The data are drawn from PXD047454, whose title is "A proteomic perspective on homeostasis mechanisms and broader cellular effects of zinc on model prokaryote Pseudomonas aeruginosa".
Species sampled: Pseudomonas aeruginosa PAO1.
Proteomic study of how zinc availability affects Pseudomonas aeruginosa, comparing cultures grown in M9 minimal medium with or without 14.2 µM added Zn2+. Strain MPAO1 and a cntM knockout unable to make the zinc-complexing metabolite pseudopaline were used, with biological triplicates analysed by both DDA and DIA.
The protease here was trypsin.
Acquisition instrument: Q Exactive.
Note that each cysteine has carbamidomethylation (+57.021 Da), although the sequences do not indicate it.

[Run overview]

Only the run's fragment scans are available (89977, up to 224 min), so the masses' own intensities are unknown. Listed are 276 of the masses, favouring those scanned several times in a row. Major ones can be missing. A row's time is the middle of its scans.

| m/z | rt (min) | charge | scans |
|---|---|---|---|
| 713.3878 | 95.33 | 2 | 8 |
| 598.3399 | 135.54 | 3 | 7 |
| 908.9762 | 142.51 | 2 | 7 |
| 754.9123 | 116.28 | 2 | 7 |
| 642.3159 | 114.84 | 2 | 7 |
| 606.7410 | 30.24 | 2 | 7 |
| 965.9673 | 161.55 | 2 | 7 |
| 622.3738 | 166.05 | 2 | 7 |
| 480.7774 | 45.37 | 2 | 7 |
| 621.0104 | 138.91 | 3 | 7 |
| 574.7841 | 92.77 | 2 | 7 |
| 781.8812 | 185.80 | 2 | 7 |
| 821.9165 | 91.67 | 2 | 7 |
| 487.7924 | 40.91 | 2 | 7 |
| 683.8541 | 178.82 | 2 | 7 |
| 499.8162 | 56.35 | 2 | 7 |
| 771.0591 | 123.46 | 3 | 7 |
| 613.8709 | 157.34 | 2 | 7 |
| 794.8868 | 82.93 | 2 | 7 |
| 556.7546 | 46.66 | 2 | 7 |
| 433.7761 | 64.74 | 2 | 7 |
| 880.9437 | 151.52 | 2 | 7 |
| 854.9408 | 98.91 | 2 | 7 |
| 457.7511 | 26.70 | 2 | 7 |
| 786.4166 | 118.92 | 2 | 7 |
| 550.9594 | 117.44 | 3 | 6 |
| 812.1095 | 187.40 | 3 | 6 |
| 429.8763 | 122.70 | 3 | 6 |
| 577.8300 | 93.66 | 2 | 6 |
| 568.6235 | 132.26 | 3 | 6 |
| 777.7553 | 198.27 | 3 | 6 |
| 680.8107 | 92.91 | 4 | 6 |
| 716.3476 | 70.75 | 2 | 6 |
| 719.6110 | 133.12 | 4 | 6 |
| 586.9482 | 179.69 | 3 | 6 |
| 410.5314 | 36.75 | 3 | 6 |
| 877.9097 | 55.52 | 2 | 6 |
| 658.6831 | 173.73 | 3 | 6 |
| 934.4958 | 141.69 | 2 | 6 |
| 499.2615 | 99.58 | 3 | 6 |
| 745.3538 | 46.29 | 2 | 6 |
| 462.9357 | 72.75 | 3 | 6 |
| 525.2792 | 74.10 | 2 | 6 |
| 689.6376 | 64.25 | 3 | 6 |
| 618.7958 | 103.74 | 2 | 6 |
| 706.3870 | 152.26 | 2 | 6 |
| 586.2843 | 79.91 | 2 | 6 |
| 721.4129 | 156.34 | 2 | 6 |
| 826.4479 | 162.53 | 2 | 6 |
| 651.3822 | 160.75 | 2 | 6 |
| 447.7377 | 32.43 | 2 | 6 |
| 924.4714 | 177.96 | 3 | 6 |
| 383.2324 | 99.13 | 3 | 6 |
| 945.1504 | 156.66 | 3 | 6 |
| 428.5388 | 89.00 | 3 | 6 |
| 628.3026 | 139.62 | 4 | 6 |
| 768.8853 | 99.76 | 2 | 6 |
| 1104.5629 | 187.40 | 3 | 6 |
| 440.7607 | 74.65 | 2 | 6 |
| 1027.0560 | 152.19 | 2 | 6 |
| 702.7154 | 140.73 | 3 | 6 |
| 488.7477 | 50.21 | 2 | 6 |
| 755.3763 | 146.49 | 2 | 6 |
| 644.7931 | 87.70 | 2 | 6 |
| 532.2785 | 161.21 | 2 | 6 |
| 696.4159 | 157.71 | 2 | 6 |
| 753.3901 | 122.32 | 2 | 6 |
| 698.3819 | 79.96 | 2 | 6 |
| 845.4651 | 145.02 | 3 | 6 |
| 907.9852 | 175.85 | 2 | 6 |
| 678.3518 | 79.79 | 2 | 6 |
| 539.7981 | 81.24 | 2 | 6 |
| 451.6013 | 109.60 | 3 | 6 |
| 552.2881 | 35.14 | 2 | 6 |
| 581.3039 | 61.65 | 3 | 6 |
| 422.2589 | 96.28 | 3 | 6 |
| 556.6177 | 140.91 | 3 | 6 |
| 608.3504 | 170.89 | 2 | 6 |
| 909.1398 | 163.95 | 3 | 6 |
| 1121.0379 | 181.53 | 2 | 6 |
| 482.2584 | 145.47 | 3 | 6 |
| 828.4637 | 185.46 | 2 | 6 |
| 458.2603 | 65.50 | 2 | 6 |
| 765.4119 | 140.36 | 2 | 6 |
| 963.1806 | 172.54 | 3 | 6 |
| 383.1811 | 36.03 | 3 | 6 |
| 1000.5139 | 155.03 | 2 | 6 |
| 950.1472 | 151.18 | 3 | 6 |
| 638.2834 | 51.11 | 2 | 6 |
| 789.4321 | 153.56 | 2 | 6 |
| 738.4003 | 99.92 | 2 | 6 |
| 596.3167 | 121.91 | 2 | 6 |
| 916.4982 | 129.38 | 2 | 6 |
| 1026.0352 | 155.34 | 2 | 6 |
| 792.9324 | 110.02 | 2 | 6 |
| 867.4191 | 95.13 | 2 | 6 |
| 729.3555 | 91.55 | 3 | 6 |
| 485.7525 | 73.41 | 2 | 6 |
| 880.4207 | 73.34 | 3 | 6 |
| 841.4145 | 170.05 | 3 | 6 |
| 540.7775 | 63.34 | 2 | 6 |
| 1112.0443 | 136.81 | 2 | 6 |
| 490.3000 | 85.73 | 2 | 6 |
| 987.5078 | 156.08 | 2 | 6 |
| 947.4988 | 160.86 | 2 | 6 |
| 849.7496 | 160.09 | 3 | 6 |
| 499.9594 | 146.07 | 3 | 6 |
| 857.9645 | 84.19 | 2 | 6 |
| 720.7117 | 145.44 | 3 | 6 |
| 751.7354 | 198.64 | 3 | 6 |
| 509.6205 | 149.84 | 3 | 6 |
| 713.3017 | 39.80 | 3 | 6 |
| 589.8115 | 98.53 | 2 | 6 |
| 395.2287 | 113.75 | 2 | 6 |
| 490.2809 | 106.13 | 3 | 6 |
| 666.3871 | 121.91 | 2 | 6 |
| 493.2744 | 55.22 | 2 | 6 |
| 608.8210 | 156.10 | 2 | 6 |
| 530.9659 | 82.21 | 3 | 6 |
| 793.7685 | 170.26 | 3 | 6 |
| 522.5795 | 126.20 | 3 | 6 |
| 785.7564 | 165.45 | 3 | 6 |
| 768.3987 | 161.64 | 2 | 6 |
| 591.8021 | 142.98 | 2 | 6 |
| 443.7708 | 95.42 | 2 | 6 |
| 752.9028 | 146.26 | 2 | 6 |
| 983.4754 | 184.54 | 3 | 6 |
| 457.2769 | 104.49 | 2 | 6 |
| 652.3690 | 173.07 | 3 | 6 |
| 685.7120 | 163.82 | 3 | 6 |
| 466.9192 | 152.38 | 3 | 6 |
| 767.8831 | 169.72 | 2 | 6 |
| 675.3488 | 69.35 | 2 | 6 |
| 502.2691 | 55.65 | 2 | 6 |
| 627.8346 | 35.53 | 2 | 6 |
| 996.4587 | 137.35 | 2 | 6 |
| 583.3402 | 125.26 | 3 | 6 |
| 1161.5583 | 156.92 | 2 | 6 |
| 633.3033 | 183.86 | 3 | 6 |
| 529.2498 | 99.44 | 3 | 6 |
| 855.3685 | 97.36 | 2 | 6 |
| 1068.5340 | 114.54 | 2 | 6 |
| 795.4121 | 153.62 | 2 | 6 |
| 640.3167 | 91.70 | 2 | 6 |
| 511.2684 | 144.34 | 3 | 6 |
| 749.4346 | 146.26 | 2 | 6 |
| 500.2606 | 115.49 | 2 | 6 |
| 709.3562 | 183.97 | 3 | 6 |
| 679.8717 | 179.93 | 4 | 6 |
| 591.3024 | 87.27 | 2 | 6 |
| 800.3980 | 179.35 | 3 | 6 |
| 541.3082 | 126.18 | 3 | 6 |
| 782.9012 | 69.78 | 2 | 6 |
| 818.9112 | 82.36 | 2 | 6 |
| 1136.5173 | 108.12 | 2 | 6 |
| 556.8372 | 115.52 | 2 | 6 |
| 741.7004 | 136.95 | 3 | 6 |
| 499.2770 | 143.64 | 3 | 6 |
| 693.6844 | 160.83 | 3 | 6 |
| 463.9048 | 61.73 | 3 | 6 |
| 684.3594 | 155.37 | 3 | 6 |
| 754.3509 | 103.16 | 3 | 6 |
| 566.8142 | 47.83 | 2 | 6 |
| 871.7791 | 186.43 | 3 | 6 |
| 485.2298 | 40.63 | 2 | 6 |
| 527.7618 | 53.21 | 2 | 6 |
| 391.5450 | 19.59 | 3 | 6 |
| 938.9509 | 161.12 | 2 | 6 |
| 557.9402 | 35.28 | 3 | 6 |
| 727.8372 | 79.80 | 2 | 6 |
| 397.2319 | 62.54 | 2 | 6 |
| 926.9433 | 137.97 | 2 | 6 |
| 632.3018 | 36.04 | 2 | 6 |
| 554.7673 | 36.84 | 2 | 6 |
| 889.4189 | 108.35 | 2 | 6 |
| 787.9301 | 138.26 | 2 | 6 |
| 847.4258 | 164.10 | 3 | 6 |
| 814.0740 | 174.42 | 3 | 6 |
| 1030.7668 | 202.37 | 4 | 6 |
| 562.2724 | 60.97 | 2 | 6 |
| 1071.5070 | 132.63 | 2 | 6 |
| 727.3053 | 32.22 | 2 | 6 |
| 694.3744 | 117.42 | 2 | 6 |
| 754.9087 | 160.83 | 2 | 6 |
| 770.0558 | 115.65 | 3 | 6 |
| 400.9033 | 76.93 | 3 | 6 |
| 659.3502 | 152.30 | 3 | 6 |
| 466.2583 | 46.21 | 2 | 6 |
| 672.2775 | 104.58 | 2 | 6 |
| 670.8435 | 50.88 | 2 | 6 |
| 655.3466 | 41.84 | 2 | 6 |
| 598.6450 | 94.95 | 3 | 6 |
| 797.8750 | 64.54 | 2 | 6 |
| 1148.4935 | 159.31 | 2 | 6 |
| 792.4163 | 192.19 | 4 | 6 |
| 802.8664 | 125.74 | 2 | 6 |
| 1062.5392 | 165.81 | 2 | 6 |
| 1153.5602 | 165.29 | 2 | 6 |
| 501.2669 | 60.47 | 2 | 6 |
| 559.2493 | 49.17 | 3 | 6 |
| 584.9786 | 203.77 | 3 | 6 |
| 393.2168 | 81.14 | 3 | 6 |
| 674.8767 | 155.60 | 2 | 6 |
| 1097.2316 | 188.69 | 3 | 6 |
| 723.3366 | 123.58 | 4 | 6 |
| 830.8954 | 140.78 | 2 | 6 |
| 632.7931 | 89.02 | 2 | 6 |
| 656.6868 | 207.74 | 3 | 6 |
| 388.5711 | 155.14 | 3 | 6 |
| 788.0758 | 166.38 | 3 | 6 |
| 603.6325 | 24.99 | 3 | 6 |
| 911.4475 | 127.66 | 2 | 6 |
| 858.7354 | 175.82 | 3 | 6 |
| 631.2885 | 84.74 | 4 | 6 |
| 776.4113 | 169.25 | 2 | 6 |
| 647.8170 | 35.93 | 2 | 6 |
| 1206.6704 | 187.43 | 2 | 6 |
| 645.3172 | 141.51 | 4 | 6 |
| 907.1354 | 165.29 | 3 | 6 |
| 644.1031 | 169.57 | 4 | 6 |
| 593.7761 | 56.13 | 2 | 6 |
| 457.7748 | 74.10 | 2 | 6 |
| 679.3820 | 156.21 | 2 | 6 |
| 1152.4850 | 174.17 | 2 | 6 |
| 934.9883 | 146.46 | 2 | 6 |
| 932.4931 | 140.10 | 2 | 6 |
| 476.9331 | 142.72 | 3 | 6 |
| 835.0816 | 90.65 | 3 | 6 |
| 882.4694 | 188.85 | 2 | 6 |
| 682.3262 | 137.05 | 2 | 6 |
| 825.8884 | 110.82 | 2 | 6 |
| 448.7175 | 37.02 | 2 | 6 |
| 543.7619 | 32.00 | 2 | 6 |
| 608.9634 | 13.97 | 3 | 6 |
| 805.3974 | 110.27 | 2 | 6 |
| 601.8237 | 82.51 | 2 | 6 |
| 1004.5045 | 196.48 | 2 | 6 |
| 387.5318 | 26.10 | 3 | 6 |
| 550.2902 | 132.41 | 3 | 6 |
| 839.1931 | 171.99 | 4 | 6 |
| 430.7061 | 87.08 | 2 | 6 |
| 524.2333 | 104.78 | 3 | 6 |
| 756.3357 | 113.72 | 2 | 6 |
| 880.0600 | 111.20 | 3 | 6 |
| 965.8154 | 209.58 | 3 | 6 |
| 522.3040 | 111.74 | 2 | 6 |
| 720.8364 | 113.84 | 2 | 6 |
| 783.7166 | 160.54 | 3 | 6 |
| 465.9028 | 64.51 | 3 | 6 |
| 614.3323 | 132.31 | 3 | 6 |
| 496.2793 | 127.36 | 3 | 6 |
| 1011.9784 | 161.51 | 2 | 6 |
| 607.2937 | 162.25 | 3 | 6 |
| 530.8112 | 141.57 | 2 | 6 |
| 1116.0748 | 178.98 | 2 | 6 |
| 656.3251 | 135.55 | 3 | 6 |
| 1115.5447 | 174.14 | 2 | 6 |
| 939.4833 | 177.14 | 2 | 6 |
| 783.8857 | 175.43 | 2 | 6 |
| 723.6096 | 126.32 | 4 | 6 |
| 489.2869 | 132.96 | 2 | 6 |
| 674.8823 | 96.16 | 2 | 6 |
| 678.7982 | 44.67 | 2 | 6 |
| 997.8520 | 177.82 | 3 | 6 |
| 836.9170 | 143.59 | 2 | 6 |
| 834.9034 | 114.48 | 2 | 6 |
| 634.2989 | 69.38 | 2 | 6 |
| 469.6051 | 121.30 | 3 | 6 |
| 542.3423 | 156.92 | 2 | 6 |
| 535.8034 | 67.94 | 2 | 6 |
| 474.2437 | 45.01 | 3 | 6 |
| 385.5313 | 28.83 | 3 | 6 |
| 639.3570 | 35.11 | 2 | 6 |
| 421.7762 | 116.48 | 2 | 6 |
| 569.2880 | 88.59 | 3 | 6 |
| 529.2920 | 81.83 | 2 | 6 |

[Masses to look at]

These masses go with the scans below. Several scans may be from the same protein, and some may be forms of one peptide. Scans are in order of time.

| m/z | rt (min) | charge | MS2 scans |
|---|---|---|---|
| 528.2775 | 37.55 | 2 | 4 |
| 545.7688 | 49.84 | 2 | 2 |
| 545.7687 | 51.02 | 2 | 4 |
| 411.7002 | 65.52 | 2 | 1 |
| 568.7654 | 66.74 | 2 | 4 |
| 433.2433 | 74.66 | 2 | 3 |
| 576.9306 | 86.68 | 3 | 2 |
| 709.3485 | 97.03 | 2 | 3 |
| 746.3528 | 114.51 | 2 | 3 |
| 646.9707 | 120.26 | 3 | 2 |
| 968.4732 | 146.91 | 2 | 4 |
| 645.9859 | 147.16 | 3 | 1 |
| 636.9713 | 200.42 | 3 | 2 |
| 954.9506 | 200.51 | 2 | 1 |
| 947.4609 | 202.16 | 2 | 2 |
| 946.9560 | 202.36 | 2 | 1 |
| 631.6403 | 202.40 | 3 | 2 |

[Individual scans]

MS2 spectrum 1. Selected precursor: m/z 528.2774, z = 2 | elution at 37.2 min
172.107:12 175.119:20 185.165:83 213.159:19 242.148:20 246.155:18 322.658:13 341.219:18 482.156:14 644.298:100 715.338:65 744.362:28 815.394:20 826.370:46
Top candidate: VIQAPGDEAR - confident
Matched peaks:
172.107 12 ?
175.119 20 y1
185.165 83 a2
213.159 19 b2
242.148 20 int IQ
246.155 18 y2
322.658 13 y6++
341.219 18 b3
482.156 14 ?
644.298 100 y6
715.338 65 y7
744.362 28 ?
815.394 20 ?
826.370 46 y8-NH3

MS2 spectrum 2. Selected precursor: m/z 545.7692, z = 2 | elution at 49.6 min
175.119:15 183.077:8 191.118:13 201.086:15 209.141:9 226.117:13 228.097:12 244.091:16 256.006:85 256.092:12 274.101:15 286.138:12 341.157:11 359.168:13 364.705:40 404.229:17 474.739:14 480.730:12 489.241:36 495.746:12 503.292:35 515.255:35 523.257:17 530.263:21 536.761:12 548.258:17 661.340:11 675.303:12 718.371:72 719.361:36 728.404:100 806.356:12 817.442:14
Top candidate: DGTVGIVCNR - confident
Matched peaks:
175.119 15 y1
183.077 8 ?
191.118 13 ?
201.086 15 ?
209.141 9 ?
226.117 13 ?
228.097 12 ?
244.091 16 ?
256.006 85 ?
256.092 12 b3-H2O
274.101 15 b3
286.138 12 ?
341.157 11 ?
359.168 13 ?
364.705 40 ?
404.229 17 ?
474.739 14 ?
480.730 12 ?
489.241 36 ?
495.746 12 ?
503.292 35 ?
515.255 35 ?
523.257 17 ?
530.263 21 ?
536.761 12 parent-H2O++
548.258 17 y4
661.340 11 y5
675.303 12 ?
718.371 72 y6
719.361 36 ?
728.404 100 ?
806.356 12 ?
817.442 14 y7

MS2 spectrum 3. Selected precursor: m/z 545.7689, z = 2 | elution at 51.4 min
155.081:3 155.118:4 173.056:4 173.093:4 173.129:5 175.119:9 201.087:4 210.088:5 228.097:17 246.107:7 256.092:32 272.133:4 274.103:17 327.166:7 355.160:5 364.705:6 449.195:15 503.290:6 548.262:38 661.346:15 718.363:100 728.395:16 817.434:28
Same precursor as scan 2, but 2 min later. Recurring here: that scan's b3, y1, y4, y5, y6 and y7.
Top candidate: DGTVGIVCNR - confident
Matched peaks:
155.081 3 ?
155.118 4 ?
173.056 4 b2
173.093 4 ?
173.129 5 ?
175.119 9 y1
201.087 4 ?
210.088 5 ?
228.097 17 ?
246.107 7 a3
256.092 32 b3-H2O
272.133 4 y2-NH3
274.103 17 b3
327.166 7 ?
355.160 5 b4-H2O
364.705 6 ?
449.195 15 y3
503.290 6 ?
548.262 38 y4
661.346 15 y5
718.363 100 y6
728.395 16 ?
817.434 28 y7

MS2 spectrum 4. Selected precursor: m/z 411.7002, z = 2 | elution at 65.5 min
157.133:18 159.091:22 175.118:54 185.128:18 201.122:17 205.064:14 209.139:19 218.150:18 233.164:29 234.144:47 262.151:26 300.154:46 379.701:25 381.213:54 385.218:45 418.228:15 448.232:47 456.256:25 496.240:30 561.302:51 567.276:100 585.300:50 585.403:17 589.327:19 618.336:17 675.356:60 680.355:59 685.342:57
Top candidate: M(+15.99)GGLWSR - confident
Matched peaks:
157.133 18 ?
159.091 22 immonium W
175.118 54 y1
185.128 18 ?
201.122 17 ?
205.064 14 b2
209.139 19 ?
218.150 18 ?
233.164 29 ?
234.144 47 ?
262.151 26 y2
300.154 46 ?
379.701 25 parent-CH4SO++
381.213 54 ?
385.218 45 ?
418.228 15 ?
448.232 47 y3
456.256 25 ?
496.240 30 ?
561.302 51 ?
567.276 100 ?
585.300 50 ?
585.403 17 ?
589.327 19 ?
618.336 17 y5
675.356 60 y6
680.355 59 ?
685.342 57 ?
Probably mixed in: RVEAEVEAEAK, charge 3, m/z 410.88; its peaks: y2 218.150, b3 385.218, y4 418.228, b4 456.256, b5 585.300

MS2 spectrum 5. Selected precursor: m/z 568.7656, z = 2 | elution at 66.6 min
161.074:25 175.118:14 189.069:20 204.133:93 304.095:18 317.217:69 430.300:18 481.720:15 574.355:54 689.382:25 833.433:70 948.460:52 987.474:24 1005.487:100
Top candidate: MGDGSDGSLLGK - confident
Matched peaks:
161.074 25 a2
175.118 14 ?
189.069 20 b2
204.133 93 y2
304.095 18 b3
317.217 69 y3
430.300 18 y4
481.720 15 ?
574.355 54 y6
689.382 25 y7
833.433 70 y9
948.460 52 y10
987.474 24 y11-H2O
1005.487 100 y11

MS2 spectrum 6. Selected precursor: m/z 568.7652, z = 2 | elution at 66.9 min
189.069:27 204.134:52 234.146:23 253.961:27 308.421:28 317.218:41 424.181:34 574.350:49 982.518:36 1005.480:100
The same precursor as scan 5 and at about the same time. The peaks in common include that scan's b2, y2, y3, y6 and y11.
Top candidate: MGDGSDGSLLGK - fairly confident
Matched peaks:
189.069 27 b2
204.134 52 y2
234.146 23 ?
253.961 27 ?
308.421 28 ?
317.218 41 y3
424.181 34 ?
574.350 49 y6
982.518 36 ?
1005.480 100 y11

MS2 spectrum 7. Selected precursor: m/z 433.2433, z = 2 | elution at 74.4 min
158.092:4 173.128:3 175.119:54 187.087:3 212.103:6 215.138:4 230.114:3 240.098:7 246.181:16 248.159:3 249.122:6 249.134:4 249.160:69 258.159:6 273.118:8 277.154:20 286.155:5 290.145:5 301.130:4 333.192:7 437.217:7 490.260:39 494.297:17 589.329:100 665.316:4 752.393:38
Top candidate: IYVSIDR - confident
Matched peaks:
158.092 4 y1-NH3
173.128 3 ?
175.119 54 y1
187.087 3 ?
212.103 6 ?
215.138 4 ?
230.114 3 ?
240.098 7 ?
246.181 16 ?
248.159 3 ?
249.122 6 ?
249.134 4 ?
249.160 69 a2
258.159 6 ?
273.118 8 y2-NH3
277.154 20 b2
286.155 5 ?
290.145 5 y2
301.130 4 ?
333.192 7 ?
437.217 7 ?
490.260 39 y4
494.297 17 ?
589.329 100 y5
665.316 4 ?
752.393 38 y6

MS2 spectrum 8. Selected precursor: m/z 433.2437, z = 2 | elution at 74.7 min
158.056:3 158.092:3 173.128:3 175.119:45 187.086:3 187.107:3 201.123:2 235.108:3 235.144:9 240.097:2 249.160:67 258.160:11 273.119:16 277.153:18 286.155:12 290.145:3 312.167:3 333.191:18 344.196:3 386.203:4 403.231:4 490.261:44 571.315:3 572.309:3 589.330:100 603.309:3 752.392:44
Same precursor as scan 7 and at about the same time. Recurring here: that scan's b2, y1, y2, y4, y5 and y6.
Top candidate: IYVSIDR - confident
Matched peaks:
158.056 3 ?
158.092 3 y1-NH3
173.128 3 int SI-CO
175.119 45 y1
187.086 3 ?
187.107 3 int VS
201.123 2 int SI
235.108 3 ?
235.144 9 ?
240.097 2 ?
249.160 67 a2
258.160 11 ?
273.119 16 y2-NH3
277.153 18 b2
286.155 12 ?
290.145 3 y2
312.167 3 ?
333.191 18 ?
344.196 3 ?
386.203 4 y3-NH3
403.231 4 y3
490.261 44 y4
571.315 3 y5-H2O
572.309 3 ?
589.330 100 y5
603.309 3 ?
752.392 44 y6

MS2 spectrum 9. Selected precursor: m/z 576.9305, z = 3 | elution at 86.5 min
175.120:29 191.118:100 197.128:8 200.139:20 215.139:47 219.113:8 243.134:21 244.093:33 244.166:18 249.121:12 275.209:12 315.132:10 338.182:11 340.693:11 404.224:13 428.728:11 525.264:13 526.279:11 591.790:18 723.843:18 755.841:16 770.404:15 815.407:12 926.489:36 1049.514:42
Top candidate: AFGADAM(+15.99)PHGWVDNPK - fairly confident
Matched peaks:
175.120 29 ?
191.118 100 a2
197.128 8 ?
200.139 20 ?
215.139 47 ?
219.113 8 b2
243.134 21 ?
244.093 33 int GAD
244.166 18 y2
249.121 12 ?
275.209 12 ?
315.132 10 int GADA
338.182 11 ?
340.693 11 ?
404.224 13 ?
428.728 11 ?
525.264 13 y9++
526.279 11 ?
591.790 18 ?
723.843 18 y14-CH4SO++
755.841 16 y14++
770.404 15 ?
815.407 12 y7
926.489 36 ?
1049.514 42 y9

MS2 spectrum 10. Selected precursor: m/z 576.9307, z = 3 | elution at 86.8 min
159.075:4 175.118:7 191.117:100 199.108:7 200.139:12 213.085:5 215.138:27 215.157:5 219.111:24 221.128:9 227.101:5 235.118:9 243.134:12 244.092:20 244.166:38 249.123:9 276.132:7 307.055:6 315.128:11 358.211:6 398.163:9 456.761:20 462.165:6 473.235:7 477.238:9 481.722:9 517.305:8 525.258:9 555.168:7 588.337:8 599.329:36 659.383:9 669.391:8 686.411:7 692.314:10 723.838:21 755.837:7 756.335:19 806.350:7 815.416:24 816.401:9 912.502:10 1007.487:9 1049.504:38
Same precursor as scan 9 and at about the same time. The peaks in common include scan 9's b2, y2, y7, y9, y9++ and y14++.
Top candidate: AFGADAM(+15.99)PHGWVDNPK - fairly confident
Matched peaks:
159.075 4 ?
175.118 7 ?
191.117 100 a2
199.108 7 ?
200.139 12 ?
213.085 5 ?
215.138 27 ?
215.157 5 ?
219.111 24 b2
221.128 9 ?
227.101 5 ?
235.118 9 int PH
243.134 12 ?
244.092 20 int GAD
244.166 38 y2
249.123 9 ?
276.132 7 b3
307.055 6 ?
315.128 11 int GADA
358.211 6 y3
398.163 9 ?
456.761 20 ?
462.165 6 ?
473.235 7 y4
477.238 9 ?
481.722 9 ?
517.305 8 ?
525.258 9 y9++
555.168 7 ?
588.337 8 ?
599.329 36 ?
659.383 9 ?
669.391 8 ?
686.411 7 ?
692.314 10 int PHGWVD
723.838 21 y14-CH4SO++
755.837 7 y14++
756.335 19 ?
806.350 7 ?
815.416 24 y7
816.401 9 ?
912.502 10 ?
1007.487 9 ?
1049.504 38 y9

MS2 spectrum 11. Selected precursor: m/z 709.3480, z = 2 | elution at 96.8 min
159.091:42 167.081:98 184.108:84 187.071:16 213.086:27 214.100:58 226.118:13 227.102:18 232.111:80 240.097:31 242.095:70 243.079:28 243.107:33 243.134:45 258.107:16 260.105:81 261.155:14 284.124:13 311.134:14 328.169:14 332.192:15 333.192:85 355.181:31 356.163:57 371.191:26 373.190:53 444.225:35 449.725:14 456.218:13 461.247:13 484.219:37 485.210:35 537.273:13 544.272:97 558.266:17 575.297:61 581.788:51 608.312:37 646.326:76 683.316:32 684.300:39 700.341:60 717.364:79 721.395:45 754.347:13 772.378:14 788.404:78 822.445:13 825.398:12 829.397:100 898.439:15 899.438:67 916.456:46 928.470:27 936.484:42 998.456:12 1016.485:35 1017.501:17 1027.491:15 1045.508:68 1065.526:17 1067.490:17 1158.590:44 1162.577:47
Top candidate: QMLEQAAANQWK - confident
Matched peaks:
159.091 42 immonium W
167.081 98 ?
184.108 84 ?
187.071 16 ?
213.086 27 ?
214.100 58 ?
226.118 13 ?
227.102 18 ?
232.111 80 a2
240.097 31 int EQ-H2O
242.095 70 b2-H2O
243.079 28 b2-NH3
243.107 33 int NQ
243.134 45 int LE
258.107 16 int EQ
260.105 81 b2
261.155 14 ?
284.124 13 ?
311.134 14 ?
328.169 14 ?
332.192 15 ?
333.192 85 y2
355.181 31 b3-H2O
356.163 57 b3-NH3
371.191 26 int LEQ
373.190 53 b3
444.225 35 y3-NH3
449.725 14 ?
456.218 13 ?
461.247 13 y3
484.219 37 b4-H2O
485.210 35 b4-NH3
537.273 13 ?
544.272 97 ?
558.266 17 y4-NH3
575.297 61 y4
581.788 51 ?
608.312 37 ?
646.326 76 y5
683.316 32 b6-H2O
684.300 39 b6-NH3
700.341 60 parent-H2O++
717.364 79 y6
721.395 45 ?
754.347 13 b7-H2O
772.378 14 b7
788.404 78 y7
822.445 13 ?
825.398 12 b8-H2O
829.397 100 ?
898.439 15 ?
899.438 67 y8-NH3
916.456 46 y8
928.470 27 ?
936.484 42 ?
998.456 12 ?
1016.485 35 ?
1017.501 17 ?
1027.491 15 y9-H2O
1045.508 68 y9
1065.526 17 ?
1067.490 17 b10-H2O
1158.590 44 y10
1162.577 47 ?

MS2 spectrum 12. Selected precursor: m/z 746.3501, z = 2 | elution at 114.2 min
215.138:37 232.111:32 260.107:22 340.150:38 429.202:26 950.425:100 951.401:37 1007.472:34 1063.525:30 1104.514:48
Top candidate: EIDALGGAMAEATDK - tentative
Matched peaks:
215.138 37 a2
232.111 32 ?
260.107 22 int GAM
340.150 38 b3-H2O
429.202 26 b4
950.425 100 y10
951.401 37 ?
1007.472 34 ?
1063.525 30 y11
1104.514 48 ?

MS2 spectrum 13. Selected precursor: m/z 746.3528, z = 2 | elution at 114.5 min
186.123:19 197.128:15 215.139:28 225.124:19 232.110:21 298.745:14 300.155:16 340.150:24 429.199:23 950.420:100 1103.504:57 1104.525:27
Top candidate: EIDALGGAMAEATDK - tentative
Matched peaks:
186.123 19 ?
197.128 15 ?
215.139 28 a2
225.124 19 b2-H2O
232.110 21 ?
298.745 14 ?
300.155 16 int IDA
340.150 24 b3-H2O
429.199 23 b4
950.420 100 y10
1103.504 57 ?
1104.525 27 ?

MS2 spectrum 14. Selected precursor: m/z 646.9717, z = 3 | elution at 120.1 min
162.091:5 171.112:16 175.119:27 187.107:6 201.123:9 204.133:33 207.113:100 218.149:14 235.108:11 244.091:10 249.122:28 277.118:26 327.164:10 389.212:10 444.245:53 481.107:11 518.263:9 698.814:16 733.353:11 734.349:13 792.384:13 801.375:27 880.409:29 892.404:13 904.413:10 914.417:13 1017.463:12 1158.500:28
Top candidate: LGGESVFMTHFTNEGQGK - fairly confident
Matched peaks:
162.091 5 ?
171.112 16 b2
175.119 27 ?
187.107 6 y2-NH3
201.123 9 ?
204.133 33 y2
207.113 100 ?
218.149 14 ?
235.108 11 ?
244.091 10 int GGE
249.122 28 ?
277.118 26 ?
327.164 10 ?
389.212 10 y4
444.245 53 ?
481.107 11 ?
518.263 9 ?
698.814 16 y12++
733.353 11 y7
734.349 13 ?
792.384 13 ?
801.375 27 ?
880.409 29 y8
892.404 13 ?
904.413 10 b9-H2O
914.417 13 ?
1017.463 12 y9
1158.500 28 ?

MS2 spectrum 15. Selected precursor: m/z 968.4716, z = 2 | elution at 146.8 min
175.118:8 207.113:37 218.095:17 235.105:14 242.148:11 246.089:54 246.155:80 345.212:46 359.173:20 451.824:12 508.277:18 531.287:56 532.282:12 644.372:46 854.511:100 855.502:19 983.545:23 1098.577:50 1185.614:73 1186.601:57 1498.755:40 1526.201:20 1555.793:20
Top candidate: AYFGPSQSDEPILGLDAR - confident
Matched peaks:
175.118 8 y1
207.113 37 a2
218.095 17 ?
235.105 14 b2
242.148 11 ?
246.089 54 ?
246.155 80 y2
345.212 46 ?
359.173 20 ?
451.824 12 ?
508.277 18 ?
531.287 56 y5
532.282 12 ?
644.372 46 y6
854.511 100 y8
855.502 19 ?
983.545 23 y9
1098.577 50 y10
1185.614 73 y11
1186.601 57 ?
1498.755 40 ?
1526.201 20 ?
1555.793 20 ?

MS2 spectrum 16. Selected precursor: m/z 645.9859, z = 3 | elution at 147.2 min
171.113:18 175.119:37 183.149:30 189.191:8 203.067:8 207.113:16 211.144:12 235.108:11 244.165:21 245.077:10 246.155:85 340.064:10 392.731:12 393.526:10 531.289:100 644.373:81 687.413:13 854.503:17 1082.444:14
The same neutral mass as scan 15, in a different charge state and at about the same time. The peaks in common include that scan's b2, y1, y2, y5, y6 and y8.
Top candidate: AYFGPSQSDEPILGLDAR - fairly confident
Matched peaks:
171.113 18 int LG
175.119 37 y1
183.149 30 int PI-CO
189.191 8 ?
203.067 8 int SD
207.113 16 a2
211.144 12 int PI
235.108 11 b2
244.165 21 ?
245.077 10 int DE
246.155 85 y2
340.064 10 ?
392.731 12 ?
393.526 10 ?
531.289 100 y5
644.373 81 y6
687.413 13 ?
854.503 17 y8
1082.444 14 b10

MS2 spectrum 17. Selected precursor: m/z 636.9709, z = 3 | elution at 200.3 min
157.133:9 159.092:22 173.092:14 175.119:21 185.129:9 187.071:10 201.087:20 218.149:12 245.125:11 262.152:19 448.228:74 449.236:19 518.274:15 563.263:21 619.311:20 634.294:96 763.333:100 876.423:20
Top candidate: TSLAM(+15.99)VVADELEADWSR - confident
Matched peaks:
157.133 9 int LA-CO
159.092 22 immonium W
173.092 14 int EA-CO
175.119 21 y1
185.129 9 int LA
187.071 10 int AD
201.087 20 int EA
218.149 12 ?
245.125 11 y2-NH3
262.152 19 y2
448.228 74 y3
449.236 19 ?
518.274 15 ?
563.263 21 y4
619.311 20 b6
634.294 96 y5
763.333 100 y6
876.423 20 y7

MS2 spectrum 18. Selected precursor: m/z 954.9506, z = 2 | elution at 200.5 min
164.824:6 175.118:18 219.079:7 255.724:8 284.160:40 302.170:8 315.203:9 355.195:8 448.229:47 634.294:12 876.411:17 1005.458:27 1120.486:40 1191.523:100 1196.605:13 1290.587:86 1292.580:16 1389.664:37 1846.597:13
The same neutral mass as scan 17, at another charge and at about the same time. The peaks in common include scan 17's y1, y3, y5 and y7.
Top candidate: TSLAM(+15.99)VVADELEADWSR - confident
Matched peaks:
164.824 6 ?
175.118 18 y1
219.079 7 int AM(+15.99)
255.724 8 ?
284.160 40 b3-H2O
302.170 8 b3
315.203 9 ?
355.195 8 b4-H2O
448.229 47 y3
634.294 12 y5
876.411 17 y7
1005.458 27 y8
1120.486 40 y9
1191.523 100 y10
1196.605 13 ?
1290.587 86 y11
1292.580 16 ?
1389.664 37 y12
1846.597 13 ?

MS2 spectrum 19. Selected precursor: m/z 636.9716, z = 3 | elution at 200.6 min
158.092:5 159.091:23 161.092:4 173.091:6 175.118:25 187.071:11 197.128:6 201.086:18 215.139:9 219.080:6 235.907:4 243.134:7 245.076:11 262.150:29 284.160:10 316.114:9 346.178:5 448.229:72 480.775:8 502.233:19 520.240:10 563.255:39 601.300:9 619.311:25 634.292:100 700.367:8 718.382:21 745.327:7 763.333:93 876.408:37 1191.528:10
The same precursor as scan 17 and at about the same time. Shared peaks include scan 17's b6, y1, y2, y3, y4, y5 and y6.
Top candidate: TSLAM(+15.99)VVADELEADWSR - confident
Matched peaks:
158.092 5 y1-NH3
159.091 23 immonium W
161.092 4 a2
173.091 6 int EA-CO
175.118 25 y1
187.071 11 int AD
197.128 6 ?
201.086 18 int EA
215.139 9 int EL-CO
219.080 6 int AM(+15.99)
235.907 4 ?
243.134 7 int EL
245.076 11 int DE
262.150 29 y2
284.160 10 b3-H2O
316.114 9 int ADE
346.178 5 int M(+15.99)VV
448.229 72 y3
480.775 8 ?
502.233 19 b5-H2O
520.240 10 b5
563.255 39 y4
601.300 9 b6-H2O
619.311 25 b6
634.292 100 y5
700.367 8 b7-H2O
718.382 21 b7
745.327 7 y6-H2O
763.333 93 y6
876.408 37 ?
1191.528 10 y10

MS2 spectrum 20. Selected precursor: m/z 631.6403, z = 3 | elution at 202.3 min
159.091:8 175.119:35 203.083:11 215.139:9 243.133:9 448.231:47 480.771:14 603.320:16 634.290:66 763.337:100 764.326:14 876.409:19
Compared with scan 18, this peptide measures about 15.99 Da lighter. The peaks in common include scan 18's y1, y3, y5 and y7.
Top candidate: TSLAMVVADELEADWSR - fairly confident
Matched peaks:
159.091 8 immonium W
175.119 35 y1
203.083 11 ?
215.139 9 int EL-CO
243.133 9 int EL
448.231 47 y3
480.771 14 ?
603.320 16 b6
634.290 66 y5
763.337 100 y6
764.326 14 ?
876.409 19 y7

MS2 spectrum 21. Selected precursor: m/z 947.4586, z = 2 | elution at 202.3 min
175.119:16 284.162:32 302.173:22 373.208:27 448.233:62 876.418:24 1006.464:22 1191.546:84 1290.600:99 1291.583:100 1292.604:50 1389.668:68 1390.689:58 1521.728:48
Top candidate: TSLAMVVADELEADWSR at M+1 - confident
Matched peaks:
175.119 16 y1
284.162 32 b3-H2O
302.173 22 b3
373.208 27 b4
448.233 62 y3
876.418 24 y7
1006.464 22 ?
1191.546 84 y10
1290.600 99 y11
1291.583 100 ?
1292.604 50 ?
1389.668 68 y12
1390.689 58 ?
1521.728 48 ?

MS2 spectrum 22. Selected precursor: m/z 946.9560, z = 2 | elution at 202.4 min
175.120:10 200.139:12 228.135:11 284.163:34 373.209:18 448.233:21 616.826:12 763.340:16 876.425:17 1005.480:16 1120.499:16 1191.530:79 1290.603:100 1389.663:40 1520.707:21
Same neutral mass as scan 20, in a different charge state and at about the same time. The peaks in common include scan 20's y1, y3, y6 and y7.
Top candidate: TSLAMVVADELEADWSR - confident
Matched peaks:
175.120 10 y1
200.139 12 ?
228.135 11 ?
284.163 34 b3-H2O
373.209 18 b4
448.233 21 y3
616.826 12 ?
763.340 16 y6
876.425 17 y7
1005.480 16 ?
1120.499 16 y9
1191.530 79 y10
1290.603 100 y11
1389.663 40 y12
1520.707 21 y13

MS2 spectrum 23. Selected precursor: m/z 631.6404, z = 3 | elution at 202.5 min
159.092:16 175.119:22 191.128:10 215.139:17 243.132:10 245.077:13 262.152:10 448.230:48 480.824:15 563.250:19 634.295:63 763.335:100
The same precursor as scan 20 and at about the same time. Shared peaks include that scan's y1, y3, y5 and y6.
Top candidate: TSLAMVVADELEADWSR - fairly confident
Matched peaks:
159.092 16 immonium W
175.119 22 y1
191.128 10 ?
215.139 17 int EL-CO
243.132 10 int EL
245.077 13 int DE
262.152 10 y2
448.230 48 y3
480.824 15 ?
563.250 19 ?
634.295 63 y5
763.335 100 y6

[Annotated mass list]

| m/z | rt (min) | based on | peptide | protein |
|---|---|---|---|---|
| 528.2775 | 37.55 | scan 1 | VIQAPGDEAR | Probable aldehyde dehydrogenase (Q9I1A1) |
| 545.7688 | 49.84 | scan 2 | DGTVGIVCNR | Probable aldehyde dehydrogenase (Q9I1A1) |
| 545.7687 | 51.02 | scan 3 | DGTVGIVCNR | Probable aldehyde dehydrogenase (Q9I1A1) |
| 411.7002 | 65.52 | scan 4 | M(+15.99)GGLWSR | nuoM |
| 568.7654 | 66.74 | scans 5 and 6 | MGDGSDGSLLGK | TIGR00266 family protein (Q9HXU4) |
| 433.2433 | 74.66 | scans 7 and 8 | IYVSIDR | Probable aldehyde dehydrogenase (Q9I1A1) |
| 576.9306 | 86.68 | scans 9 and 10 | AFGADAM(+15.99)PHGWVDNPK | Probable aldehyde dehydrogenase (Q9I1A1) |
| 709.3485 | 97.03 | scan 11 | QMLEQAAANQWK | Probable aldehyde dehydrogenase (Q9I1A1) |
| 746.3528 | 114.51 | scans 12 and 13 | EIDALGGAMAEATDK (uncertain) | mnmG, if the peptide is right |
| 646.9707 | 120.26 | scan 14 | LGGESVFMTHFTNEGQGK | TIGR00266 family protein (Q9HXU4) |
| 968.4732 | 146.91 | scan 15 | AYFGPSQSDEPILGLDAR | nuoM |
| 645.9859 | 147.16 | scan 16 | AYFGPSQSDEPILGLDAR | nuoM |
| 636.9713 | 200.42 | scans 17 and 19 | TSLAM(+15.99)VVADELEADWSR | Probable aldehyde dehydrogenase (Q9I1A1) |
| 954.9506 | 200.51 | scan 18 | TSLAM(+15.99)VVADELEADWSR | Probable aldehyde dehydrogenase (Q9I1A1) |
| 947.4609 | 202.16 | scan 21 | TSLAMVVADELEADWSR at M+1 | Probable aldehyde dehydrogenase (Q9I1A1) |
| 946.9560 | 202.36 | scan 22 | TSLAMVVADELEADWSR | Probable aldehyde dehydrogenase (Q9I1A1) |
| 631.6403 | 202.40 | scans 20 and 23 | TSLAMVVADELEADWSR | Probable aldehyde dehydrogenase (Q9I1A1) |

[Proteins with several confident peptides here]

- Scans 1, 2, 3, 7, 8, 9, 10, 11, 17, 18, 19, 20, 21, 22 and 23: 6 peptides of Probable aldehyde dehydrogenase (PA2378, Q9I1A1). These scans cover residues 47-79, 88-104, 107-116 and 144-155 of its 771 residues.
- Scans 4, 15 and 16: 2 peptides of NADH-quinone oxidoreductase subunit M (nuoM, Q9I0J0). These scans cover residues 376-382 and 445-462 of its 509 residues.
- Scans 5, 6 and 14: 2 peptides of TIGR00266 family protein (PA3696, Q9HXU4). These scans cover residues 48-59 and 68-85 of its 248 residues.